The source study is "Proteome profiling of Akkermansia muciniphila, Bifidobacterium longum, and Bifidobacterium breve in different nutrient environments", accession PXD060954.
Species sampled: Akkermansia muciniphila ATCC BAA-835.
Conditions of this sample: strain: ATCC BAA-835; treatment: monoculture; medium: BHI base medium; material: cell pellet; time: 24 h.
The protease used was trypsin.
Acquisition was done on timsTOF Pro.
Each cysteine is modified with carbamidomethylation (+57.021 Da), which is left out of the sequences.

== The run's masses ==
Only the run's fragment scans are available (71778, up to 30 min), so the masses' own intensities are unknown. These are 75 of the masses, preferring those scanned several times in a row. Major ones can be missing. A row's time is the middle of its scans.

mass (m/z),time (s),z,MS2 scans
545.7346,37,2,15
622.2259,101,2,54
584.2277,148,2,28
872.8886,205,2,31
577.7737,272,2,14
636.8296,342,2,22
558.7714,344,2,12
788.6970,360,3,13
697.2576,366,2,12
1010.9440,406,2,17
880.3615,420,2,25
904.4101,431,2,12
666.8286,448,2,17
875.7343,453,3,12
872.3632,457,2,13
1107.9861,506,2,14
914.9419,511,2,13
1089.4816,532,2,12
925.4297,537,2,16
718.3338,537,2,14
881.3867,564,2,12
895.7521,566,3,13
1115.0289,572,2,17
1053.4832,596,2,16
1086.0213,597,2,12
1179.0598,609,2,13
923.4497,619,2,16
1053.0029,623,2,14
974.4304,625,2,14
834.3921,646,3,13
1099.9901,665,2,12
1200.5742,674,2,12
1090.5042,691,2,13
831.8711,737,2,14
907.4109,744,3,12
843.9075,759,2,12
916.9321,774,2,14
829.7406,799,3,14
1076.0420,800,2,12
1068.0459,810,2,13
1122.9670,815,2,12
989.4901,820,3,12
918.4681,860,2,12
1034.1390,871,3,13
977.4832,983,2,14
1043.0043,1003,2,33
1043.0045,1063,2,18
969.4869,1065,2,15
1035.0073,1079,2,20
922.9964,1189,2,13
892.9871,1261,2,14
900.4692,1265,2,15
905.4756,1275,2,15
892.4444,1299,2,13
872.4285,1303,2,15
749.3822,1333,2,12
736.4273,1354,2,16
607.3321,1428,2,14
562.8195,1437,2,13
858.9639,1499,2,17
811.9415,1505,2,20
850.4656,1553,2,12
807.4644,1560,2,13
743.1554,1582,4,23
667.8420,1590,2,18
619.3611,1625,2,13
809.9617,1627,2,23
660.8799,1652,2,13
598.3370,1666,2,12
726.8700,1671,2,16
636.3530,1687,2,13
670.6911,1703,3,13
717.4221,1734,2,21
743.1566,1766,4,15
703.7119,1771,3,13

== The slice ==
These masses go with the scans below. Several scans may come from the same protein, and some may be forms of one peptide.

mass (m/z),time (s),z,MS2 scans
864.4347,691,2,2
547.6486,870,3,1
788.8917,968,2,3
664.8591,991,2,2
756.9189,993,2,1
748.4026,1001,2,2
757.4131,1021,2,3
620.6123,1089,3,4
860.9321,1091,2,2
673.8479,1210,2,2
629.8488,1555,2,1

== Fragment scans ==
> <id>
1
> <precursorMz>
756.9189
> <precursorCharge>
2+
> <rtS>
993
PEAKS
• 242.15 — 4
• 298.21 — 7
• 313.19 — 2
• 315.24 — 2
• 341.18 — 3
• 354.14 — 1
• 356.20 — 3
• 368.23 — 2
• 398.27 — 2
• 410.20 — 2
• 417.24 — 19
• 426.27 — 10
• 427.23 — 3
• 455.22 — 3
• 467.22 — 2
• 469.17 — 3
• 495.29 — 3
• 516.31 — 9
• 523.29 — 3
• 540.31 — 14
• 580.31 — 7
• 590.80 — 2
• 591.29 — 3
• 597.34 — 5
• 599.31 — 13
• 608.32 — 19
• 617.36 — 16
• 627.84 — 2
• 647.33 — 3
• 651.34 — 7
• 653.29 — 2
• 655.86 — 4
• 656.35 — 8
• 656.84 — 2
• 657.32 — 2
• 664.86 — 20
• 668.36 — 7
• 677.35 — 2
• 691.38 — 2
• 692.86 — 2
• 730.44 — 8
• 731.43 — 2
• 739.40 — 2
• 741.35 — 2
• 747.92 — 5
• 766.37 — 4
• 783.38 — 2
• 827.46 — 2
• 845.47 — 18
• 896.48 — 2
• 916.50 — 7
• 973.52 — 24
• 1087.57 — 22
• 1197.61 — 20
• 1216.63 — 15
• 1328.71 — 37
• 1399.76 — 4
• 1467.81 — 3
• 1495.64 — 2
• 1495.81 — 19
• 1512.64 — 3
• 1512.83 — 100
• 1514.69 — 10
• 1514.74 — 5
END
Possible peptides: {"LALQNGADLTVGNVK": "confident, 99%"}
Identified fragments: internal LQ = 242.15, b3 = 298.21, a4 = 398.27, y4 = 417.24, b4 = 426.27, internal ALQN = 427.23, y5 = 516.31, b5-NH3 = 523.29, b5 = 540.31, b6-NH3 = 580.31, b6 = 597.34, y12-H2O++ = 599.31, y12++ = 608.32, y6 = 617.36, b7-NH3 = 651.34, y13-H2O++ = 655.86, y13-NH3++ = 656.35, y13++ = 664.86, b7 = 668.36, y14-H2O++ = 691.38, y7 = 730.44, parent-H2O++ = 747.92, b8-NH3 = 766.37, b8 = 783.38, y8-H2O = 827.46, y8 = 845.47, b9 = 896.48, y9 = 916.50, y10 = 973.52, y11 = 1087.57, y12-H2O = 1197.61, y13 = 1328.71, y14 = 1399.76, parent = 1512.83

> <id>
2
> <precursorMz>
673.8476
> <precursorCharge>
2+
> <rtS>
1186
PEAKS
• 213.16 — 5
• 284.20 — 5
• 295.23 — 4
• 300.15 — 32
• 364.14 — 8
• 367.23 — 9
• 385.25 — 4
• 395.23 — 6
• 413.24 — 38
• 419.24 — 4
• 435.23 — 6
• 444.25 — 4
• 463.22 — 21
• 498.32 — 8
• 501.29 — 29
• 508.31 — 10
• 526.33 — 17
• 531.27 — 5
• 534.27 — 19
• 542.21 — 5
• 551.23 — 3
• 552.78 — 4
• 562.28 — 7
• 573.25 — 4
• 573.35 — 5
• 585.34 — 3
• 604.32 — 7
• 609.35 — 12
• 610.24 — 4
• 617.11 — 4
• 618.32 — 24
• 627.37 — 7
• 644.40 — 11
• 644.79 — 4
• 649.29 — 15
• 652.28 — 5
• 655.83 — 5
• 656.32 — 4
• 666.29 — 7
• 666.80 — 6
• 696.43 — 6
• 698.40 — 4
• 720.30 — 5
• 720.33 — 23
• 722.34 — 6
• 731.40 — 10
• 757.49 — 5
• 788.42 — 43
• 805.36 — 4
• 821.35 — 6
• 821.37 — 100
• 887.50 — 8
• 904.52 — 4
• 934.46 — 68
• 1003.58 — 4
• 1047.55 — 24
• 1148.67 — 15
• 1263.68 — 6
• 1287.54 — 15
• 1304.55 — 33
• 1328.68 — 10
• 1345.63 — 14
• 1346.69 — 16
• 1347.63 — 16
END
Possible peptides: none found

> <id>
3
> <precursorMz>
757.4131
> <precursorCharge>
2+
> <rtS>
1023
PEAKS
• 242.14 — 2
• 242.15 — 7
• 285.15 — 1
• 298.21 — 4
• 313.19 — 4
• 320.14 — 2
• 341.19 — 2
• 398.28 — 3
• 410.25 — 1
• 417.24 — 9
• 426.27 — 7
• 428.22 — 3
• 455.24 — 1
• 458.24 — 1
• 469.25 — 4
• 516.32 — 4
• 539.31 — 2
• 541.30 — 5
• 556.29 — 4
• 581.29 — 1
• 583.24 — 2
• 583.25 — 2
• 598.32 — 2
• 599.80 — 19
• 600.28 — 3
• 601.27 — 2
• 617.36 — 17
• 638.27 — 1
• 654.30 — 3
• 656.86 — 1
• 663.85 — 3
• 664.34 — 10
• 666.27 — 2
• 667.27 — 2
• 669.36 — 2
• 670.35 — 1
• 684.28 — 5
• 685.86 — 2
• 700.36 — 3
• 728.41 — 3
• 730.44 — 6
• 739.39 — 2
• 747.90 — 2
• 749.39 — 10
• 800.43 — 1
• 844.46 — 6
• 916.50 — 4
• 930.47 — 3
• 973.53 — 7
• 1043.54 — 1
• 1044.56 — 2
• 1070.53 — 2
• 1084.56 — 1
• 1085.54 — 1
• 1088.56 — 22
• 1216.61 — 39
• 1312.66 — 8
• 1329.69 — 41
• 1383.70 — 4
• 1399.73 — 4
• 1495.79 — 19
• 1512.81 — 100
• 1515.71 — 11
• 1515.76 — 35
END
Against scan 1, this peptide measures about 0.99 Da heavier. The peaks in common include that scan's b3, b4, y4, y5, y6, y7, y9 and y10. Moved by the same mass: scan 1's b5 to 541.30, b6 to 598.32, b7 to 669.36, y11 to 1088.56, y13 to 1329.69.
Possible peptides: {"LALQN[+0.9840]GADLTVGNVK": "confident, 99%"}
Identified fragments: internal LQ = 242.15, b3 = 298.21, internal ALQ = 313.19, a4 = 398.28, y4 = 417.24, b4 = 426.27, y5 = 516.32, b5 = 541.30, b6-NH3 = 581.29, b6 = 598.32, y12-H2O++ = 599.80, y6 = 617.36, b7 = 669.36, y7 = 730.44, y9 = 916.50, y10 = 973.53, y11-H2O = 1070.53, y11 = 1088.56, y12 = 1216.61, y13-NH3 = 1312.66, y13 = 1329.69, y14-NH3 = 1383.70

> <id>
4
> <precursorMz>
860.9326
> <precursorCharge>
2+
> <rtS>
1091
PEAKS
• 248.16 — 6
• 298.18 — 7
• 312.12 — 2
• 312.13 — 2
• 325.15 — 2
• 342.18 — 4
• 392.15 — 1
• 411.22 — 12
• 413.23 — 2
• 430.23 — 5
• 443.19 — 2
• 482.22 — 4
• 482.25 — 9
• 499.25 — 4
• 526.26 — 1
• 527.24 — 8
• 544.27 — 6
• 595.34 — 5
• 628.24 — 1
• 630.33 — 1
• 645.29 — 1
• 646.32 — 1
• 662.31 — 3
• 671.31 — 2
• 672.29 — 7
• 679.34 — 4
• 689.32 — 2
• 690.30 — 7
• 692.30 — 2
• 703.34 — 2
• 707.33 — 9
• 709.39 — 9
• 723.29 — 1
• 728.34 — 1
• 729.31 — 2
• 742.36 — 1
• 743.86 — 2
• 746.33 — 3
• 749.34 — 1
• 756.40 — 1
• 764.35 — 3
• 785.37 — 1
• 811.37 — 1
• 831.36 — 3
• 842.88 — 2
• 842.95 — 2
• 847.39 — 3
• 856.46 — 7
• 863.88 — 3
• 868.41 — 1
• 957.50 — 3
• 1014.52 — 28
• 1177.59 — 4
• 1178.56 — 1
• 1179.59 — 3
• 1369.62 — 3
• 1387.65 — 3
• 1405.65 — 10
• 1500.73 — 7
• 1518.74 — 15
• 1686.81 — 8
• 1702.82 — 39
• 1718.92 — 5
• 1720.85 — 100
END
Possible peptides: {"TTLNNYGTFNLAYTK": "confident, 99%"}
Identified fragments: y2 = 248.16, b3-H2O = 298.18, internal LNN = 342.18, y3 = 411.22, b4 = 430.23, y4 = 482.25, y9-NH3++ = 499.25, b5-H2O = 526.26, b5-NH3 = 527.24, b5 = 544.27, y5 = 595.34, y11++ = 646.32, a6 = 679.34, b6-H2O = 689.32, b6-NH3 = 690.30, y12++ = 703.34, b6 = 707.33, y6 = 709.39, b7 = 764.35, b8-H2O = 847.39, y7 = 856.46, y8 = 957.50, y9 = 1014.52, y10 = 1177.59, y12-H2O = 1387.65, y12 = 1405.65, y13-H2O = 1500.73, y13 = 1518.74, parent = 1720.85

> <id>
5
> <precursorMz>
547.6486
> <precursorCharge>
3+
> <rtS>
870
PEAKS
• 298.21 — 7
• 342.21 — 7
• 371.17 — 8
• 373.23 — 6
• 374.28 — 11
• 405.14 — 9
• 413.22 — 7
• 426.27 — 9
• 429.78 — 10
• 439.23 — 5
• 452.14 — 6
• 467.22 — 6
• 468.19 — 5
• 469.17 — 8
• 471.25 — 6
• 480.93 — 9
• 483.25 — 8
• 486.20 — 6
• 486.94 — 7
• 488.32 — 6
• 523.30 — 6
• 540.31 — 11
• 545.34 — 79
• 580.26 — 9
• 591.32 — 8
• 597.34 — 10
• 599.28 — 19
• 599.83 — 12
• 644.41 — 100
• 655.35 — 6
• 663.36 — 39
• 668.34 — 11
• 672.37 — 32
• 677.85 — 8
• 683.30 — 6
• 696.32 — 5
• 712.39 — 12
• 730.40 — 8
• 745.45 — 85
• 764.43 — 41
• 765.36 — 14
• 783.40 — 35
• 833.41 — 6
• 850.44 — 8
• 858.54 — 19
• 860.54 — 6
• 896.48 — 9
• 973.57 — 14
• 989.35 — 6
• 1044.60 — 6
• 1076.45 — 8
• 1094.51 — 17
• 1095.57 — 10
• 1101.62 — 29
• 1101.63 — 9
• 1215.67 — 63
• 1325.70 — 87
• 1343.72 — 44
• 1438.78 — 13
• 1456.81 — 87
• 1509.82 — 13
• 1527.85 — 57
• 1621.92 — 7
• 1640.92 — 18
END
Compared with scan 1, this peptide measures about 128.10 Da heavier. Shared peaks include scan 1's b3, b4, b5, b6, b8 and b9. Shifted by that mass: that scan's y4 to 545.34 (y5 here), y5 to 644.41 (y6 here), y6 to 745.45 (y7 here), y7 to 858.54 (y8 here), y8 to 973.57 (y9 here).
Possible peptides: {"LALQNGADLTVGNVKK": "confident, 99%"}
Identified fragments: b3 = 298.21, internal NVK = 342.21, internal QNGA = 371.17, y7++ = 373.23, y3 = 374.28, internal LQNG = 413.22, b4 = 426.27, y8++ = 429.78, y4 = 488.32, b5 = 540.31, y5 = 545.34, b6 = 597.34, y12-NH3++ = 599.83, y6 = 644.41, y13-H2O++ = 663.36, y13++ = 672.37, y7 = 745.45, y15++ = 764.43, b8 = 783.40, y8 = 858.54, b9 = 896.48, y9 = 973.57, y10 = 1044.60, y11 = 1101.63, y12 = 1215.67, y13 = 1343.72, y14 = 1456.81, y15 = 1527.85, parent = 1640.92

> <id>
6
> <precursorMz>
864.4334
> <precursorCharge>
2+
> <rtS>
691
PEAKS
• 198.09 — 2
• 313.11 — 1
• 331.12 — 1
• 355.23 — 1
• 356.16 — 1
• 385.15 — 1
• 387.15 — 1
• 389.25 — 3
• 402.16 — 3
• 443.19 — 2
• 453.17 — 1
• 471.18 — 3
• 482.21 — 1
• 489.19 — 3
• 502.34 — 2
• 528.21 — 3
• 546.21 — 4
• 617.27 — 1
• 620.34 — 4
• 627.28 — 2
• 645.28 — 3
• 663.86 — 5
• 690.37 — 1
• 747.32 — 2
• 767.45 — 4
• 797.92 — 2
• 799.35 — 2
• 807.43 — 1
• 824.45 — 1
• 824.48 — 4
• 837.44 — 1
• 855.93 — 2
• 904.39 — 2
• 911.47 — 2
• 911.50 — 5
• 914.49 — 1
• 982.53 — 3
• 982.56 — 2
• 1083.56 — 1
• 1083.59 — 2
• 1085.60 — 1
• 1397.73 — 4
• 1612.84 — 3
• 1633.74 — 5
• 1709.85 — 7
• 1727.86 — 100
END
Possible peptides: {"DGGTASGVTASGHQILTR": "confident, 99%"}
Identified fragments: b4-H2O = 313.11, b4 = 331.12, internal QIL = 355.23, y3 = 389.25, b5 = 402.16, b6-H2O = 471.18, b6 = 489.19, y4 = 502.34, b7-H2O = 528.21, b7 = 546.21, y12++ = 620.34, b8-H2O = 627.28, b8 = 645.28, y13++ = 663.86, y14-H2O++ = 690.37, y6 = 767.45, y17-H2O++ = 797.92, b10-H2O = 799.35, y7-NH3 = 807.43, y7 = 824.48, parent-NH3++ = 855.93, b11 = 904.39, y8 = 911.50, y9 = 982.53, y10 = 1083.59, y14 = 1397.73, y17 = 1612.84, parent = 1727.86

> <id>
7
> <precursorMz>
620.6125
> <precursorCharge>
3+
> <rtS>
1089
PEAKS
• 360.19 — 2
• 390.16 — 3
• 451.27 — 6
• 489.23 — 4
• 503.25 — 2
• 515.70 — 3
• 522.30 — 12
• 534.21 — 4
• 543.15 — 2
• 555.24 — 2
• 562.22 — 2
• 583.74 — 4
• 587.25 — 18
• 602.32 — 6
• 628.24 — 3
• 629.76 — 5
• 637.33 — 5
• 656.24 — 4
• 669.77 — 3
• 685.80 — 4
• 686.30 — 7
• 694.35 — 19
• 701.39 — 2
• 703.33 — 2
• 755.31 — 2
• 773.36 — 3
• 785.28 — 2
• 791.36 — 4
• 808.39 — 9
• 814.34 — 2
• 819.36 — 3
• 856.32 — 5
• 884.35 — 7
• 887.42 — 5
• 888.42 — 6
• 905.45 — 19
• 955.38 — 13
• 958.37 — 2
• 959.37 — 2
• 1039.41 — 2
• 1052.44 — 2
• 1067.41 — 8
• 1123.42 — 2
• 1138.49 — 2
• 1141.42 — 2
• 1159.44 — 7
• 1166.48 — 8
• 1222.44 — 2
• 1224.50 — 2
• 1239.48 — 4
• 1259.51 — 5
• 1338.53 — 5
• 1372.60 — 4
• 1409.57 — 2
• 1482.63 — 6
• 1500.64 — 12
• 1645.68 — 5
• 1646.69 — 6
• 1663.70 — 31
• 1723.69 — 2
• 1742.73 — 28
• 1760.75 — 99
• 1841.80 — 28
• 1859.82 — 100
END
Possible peptides: no peptide assigned

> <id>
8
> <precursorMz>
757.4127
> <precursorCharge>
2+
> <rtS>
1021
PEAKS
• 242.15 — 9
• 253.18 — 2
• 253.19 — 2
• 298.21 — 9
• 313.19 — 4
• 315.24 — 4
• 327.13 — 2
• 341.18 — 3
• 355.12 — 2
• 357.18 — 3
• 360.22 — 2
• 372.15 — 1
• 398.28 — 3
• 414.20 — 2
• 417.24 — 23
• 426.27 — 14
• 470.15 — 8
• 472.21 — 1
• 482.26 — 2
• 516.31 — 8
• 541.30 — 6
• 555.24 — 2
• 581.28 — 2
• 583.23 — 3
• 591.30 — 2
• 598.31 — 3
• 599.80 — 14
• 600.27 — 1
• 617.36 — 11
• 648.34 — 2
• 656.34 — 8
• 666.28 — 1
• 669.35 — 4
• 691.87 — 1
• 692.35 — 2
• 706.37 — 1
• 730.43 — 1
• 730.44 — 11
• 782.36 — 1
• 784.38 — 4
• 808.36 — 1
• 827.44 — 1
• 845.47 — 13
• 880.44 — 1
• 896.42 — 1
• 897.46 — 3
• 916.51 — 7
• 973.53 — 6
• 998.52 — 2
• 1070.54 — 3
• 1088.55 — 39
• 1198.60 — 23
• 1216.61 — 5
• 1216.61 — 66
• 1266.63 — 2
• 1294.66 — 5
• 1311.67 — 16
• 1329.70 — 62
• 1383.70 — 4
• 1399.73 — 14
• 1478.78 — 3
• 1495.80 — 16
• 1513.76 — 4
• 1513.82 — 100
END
Same precursor as scan 3 and at about the same time. Recurring here: scan 3's y5, y6, y7, y9, y10, y11, y12 and y13.
Possible peptides: {"LALQN[+0.9840]GADLTVGNVK": "confident, 99%"}
Identified fragments: internal LQ = 242.15, b3 = 298.21, internal ALQ = 313.19, y3 = 360.22, internal QN[+0.9840]GA = 372.15, a4 = 398.28, internal LQN[+0.9840]G = 414.20, y4 = 417.24, b4 = 426.27, y5 = 516.31, b5 = 541.30, b6 = 598.31, y12-H2O++ = 599.80, y6 = 617.36, y13-H2O++ = 656.34, b7 = 669.35, y14-H2O++ = 691.87, y7 = 730.44, b8 = 784.38, y8 = 845.47, b9-NH3 = 880.44, b9 = 897.46, y9 = 916.51, y10 = 973.53, b10 = 998.52, y11-H2O = 1070.54, y11 = 1088.55, y12-H2O = 1198.60, y12 = 1216.61, y13 = 1329.70, y14-NH3 = 1383.70, parent = 1513.82

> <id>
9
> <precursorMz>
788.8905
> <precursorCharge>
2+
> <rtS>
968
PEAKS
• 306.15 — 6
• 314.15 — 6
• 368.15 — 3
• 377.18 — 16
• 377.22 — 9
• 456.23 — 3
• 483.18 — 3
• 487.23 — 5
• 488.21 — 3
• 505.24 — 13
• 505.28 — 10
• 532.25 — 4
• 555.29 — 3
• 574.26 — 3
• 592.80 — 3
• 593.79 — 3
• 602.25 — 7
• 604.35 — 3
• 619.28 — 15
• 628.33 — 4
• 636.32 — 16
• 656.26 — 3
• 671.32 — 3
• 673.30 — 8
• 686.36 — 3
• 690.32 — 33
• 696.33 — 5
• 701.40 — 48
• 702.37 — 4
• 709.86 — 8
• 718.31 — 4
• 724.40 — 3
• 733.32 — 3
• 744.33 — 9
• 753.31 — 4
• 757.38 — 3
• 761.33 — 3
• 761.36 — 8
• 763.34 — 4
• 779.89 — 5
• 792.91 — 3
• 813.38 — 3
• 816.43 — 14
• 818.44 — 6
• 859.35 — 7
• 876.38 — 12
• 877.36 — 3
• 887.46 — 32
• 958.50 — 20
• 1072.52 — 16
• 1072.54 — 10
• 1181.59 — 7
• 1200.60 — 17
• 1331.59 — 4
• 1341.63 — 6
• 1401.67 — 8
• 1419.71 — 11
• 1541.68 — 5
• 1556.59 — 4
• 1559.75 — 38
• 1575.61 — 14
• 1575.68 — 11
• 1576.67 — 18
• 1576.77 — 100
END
Possible peptides: no reliable match

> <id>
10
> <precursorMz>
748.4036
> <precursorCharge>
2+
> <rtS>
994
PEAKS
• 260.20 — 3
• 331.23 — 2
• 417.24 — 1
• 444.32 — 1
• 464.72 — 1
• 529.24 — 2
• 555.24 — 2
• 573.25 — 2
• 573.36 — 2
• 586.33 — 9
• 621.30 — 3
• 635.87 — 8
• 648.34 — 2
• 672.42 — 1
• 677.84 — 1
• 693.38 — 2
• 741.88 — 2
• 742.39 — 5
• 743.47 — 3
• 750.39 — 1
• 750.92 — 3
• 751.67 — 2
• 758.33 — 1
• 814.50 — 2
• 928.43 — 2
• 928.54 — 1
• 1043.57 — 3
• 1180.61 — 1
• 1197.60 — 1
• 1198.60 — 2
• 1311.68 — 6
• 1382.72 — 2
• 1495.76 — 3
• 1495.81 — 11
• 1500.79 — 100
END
Possible peptides: {"LALQN[-17.0265]GADLTVGNVK": "unlikely, 20%", "LALQ[-17.0265]NGADLTVGNVK": "unlikely, 15%"}
The fragments leave the site open.
Identified fragments for the leading candidate: y4 = 417.24, y12-H2O = 1180.61, y12 = 1198.60, y13 = 1311.68, y14 = 1382.72, parent = 1495.81

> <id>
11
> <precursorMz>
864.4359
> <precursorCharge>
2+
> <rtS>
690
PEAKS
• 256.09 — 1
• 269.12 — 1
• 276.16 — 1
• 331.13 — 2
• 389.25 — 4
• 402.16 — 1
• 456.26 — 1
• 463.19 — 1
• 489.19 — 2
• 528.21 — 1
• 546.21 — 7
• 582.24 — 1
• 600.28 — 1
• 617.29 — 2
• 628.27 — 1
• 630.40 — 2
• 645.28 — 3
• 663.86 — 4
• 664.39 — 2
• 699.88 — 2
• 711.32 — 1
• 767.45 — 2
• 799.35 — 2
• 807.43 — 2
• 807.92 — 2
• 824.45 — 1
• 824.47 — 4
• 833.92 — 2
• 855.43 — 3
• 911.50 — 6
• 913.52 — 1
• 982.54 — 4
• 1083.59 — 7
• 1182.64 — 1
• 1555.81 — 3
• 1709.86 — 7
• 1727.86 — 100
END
The same precursor as scan 6 and at about the same time. Recurring here: that scan's b8, y3, y6, y7, y8, y9, y10 and y13++.
Possible peptides: {"DGGTASGVTASGHQILTR": "confident, 99%"}
Identified fragments: b4 = 331.13, y3 = 389.25, b5 = 402.16, b6 = 489.19, b7-H2O = 528.21, b7 = 546.21, a8 = 617.29, y5 = 630.40, b8 = 645.28, y13++ = 663.86, y6 = 767.45, b10-H2O = 799.35, y7 = 824.47, parent-H2O++ = 855.43, y8 = 911.50, y9 = 982.54, y10 = 1083.59, y11 = 1182.64, y16 = 1555.81, parent = 1727.86

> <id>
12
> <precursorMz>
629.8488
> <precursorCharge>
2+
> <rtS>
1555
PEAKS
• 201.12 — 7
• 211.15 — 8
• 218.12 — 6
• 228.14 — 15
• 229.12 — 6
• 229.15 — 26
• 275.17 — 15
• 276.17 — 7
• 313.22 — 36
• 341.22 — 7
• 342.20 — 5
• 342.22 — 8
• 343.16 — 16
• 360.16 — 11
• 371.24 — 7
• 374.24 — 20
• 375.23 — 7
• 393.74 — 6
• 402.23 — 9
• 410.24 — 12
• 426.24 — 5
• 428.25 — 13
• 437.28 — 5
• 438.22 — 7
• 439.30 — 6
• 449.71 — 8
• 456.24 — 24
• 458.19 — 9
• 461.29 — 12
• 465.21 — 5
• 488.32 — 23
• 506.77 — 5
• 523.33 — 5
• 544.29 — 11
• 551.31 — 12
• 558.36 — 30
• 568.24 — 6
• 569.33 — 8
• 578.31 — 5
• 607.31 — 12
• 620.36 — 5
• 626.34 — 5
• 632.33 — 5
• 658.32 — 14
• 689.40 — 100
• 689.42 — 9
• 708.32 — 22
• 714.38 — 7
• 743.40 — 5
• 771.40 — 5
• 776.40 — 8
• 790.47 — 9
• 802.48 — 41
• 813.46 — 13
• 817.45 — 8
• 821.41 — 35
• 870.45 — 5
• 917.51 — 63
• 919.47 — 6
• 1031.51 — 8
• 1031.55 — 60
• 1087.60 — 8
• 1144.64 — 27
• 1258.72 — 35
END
Possible peptides: unknown
Several fragments fit a peptide of similar m/z: LGGLDIMALVAGK, charge 2, m/z 629.36; its peaks: b3 = 228.14, y3 = 275.17, b4 = 341.22, y4 = 374.24, b5 = 456.24, y6 = 558.36, b6 = 569.33, b8 = 771.40, y9 = 917.51, y12 = 1144.64

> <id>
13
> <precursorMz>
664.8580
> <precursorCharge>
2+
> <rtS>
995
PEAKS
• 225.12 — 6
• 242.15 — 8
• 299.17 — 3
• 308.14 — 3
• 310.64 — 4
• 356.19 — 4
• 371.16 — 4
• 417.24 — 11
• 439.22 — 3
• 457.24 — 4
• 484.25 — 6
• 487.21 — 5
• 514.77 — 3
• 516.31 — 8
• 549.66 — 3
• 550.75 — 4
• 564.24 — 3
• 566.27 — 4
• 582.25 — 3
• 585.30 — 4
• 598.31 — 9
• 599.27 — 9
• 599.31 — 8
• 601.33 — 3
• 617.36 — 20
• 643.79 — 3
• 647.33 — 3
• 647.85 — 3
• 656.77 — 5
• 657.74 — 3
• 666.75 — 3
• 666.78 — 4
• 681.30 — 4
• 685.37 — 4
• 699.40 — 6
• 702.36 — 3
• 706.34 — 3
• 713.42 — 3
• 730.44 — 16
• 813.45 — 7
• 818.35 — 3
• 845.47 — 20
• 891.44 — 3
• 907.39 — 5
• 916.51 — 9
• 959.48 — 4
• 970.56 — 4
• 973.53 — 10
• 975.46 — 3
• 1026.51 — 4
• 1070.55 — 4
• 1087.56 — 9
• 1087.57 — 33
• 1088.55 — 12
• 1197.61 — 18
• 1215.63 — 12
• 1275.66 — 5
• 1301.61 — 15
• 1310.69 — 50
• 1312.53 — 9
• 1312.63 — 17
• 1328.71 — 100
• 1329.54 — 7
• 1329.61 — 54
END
Against scan 1, this peptide measures about 184.12 Da lighter. Recurring here: that scan's y4, y5, y6, y7, y8, y9, y10 and y11. Moved by the same mass: that scan's b4 to 242.15 (b2 here), b5 to 356.19 (b3 here), b7 to 484.25 (b5 here), b8 to 599.27 (b6 here), y14 to 1215.63 (y12 here).
Possible peptides: {"LQNGADLTVGNVK": "confident, 99%"}
Identified fragments: b2-NH3 = 225.12, b2 = 242.15, b3 = 356.19, internal QNGA = 371.16, y4 = 417.24, b5 = 484.25, y5 = 516.31, b6-NH3 = 582.25, b6 = 599.27, y12-H2O++ = 599.31, y6 = 617.36, y7-NH3 = 713.42, y7 = 730.44, y8 = 845.47, y9 = 916.51, y10 = 973.53, y11-NH3 = 1070.55, y11 = 1087.57, y12-H2O = 1197.61, y12 = 1215.63, parent = 1328.71

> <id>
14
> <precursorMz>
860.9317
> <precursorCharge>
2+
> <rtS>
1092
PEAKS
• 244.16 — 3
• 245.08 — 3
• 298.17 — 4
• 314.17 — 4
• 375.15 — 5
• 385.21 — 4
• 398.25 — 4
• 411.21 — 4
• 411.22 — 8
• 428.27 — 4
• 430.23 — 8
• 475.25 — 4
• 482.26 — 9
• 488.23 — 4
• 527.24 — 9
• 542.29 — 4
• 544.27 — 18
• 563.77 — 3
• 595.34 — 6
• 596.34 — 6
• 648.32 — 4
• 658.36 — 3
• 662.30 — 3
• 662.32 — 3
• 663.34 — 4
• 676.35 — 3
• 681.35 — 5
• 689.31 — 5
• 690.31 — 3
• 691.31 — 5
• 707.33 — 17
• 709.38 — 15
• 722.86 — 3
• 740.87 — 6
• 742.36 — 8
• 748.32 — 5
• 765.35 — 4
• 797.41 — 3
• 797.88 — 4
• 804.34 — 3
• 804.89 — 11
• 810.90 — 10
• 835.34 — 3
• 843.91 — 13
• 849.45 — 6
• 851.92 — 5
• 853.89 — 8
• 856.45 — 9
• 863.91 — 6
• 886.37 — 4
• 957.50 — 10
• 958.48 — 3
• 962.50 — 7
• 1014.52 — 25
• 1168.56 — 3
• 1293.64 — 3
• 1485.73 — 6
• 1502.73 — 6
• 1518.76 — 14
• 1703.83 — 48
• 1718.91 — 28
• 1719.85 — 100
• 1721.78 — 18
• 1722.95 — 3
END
The same precursor as scan 4 and at about the same time. Shared peaks include scan 4's y3, y4, y5, y6, y7, y8, y9 and y13.
Possible peptides: {"TTLNNYGTFNLAYTK": "confident, 99%"}
Identified fragments: y3 = 411.22, b4 = 430.23, y4 = 482.26, b5-NH3 = 527.24, b5 = 544.27, y5 = 595.34, b6-NH3 = 690.31, b6 = 707.33, y6 = 709.38, parent-H2O++ = 851.92, y7 = 856.45, y8 = 957.50, y9 = 1014.52, y13 = 1518.76

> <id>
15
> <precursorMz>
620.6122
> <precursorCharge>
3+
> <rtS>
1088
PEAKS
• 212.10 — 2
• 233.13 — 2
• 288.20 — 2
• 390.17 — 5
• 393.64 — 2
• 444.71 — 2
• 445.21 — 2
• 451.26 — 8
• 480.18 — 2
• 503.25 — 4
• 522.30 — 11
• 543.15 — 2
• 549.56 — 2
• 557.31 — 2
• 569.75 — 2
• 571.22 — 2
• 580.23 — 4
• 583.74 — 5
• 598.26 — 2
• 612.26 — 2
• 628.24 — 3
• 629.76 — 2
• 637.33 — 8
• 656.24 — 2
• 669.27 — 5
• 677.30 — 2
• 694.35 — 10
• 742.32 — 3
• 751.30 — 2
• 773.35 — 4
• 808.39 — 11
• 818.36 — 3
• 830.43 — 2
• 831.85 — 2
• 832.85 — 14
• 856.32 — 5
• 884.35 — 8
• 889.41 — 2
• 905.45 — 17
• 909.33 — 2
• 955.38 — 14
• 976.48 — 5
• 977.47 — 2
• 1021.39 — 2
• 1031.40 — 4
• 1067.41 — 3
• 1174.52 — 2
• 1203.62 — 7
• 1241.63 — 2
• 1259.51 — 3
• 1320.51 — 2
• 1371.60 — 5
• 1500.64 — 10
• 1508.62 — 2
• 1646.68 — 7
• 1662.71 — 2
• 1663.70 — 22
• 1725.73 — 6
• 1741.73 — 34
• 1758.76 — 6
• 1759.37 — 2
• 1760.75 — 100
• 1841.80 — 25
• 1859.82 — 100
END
Possible peptides: none found

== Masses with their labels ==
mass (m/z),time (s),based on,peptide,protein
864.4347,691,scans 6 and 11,DGGTASGVTASGHQILTR,PEP-CTERM sorting domain-containing protein (B2UKN4)
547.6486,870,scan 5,LALQNGADLTVGNVKK,PEP-CTERM sorting domain-containing protein (B2UKN4)
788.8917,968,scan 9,unknown,-
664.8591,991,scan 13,LQNGADLTVGNVK,PEP-CTERM sorting domain-containing protein (B2UKN4)
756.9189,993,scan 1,LALQNGADLTVGNVK,PEP-CTERM sorting domain-containing protein (B2UKN4)
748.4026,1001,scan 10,LALQN[-17.0265]GADLTVGNVK (only a guess),"PEP-CTERM sorting domain-containing protein (B2UKN4), if the peptide is right"
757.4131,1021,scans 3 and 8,LALQN[+0.9840]GADLTVGNVK,PEP-CTERM sorting domain-containing protein (B2UKN4)
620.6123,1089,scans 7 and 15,unknown,-
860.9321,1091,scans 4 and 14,TTLNNYGTFNLAYTK,PEP-CTERM sorting domain-containing protein (B2UKN4)
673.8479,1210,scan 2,unknown,-
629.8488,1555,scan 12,unknown,-

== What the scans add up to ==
- Scans 1, 3, 4, 5, 6, 8, 11, 13 and 14: 5 peptides of PEP-CTERM sorting domain-containing protein (Amuc_1333, B2UKN4). These scans cover residues 83-98, 127-141 and 182-199 of its 281 residues. Scan 10 may belong here too.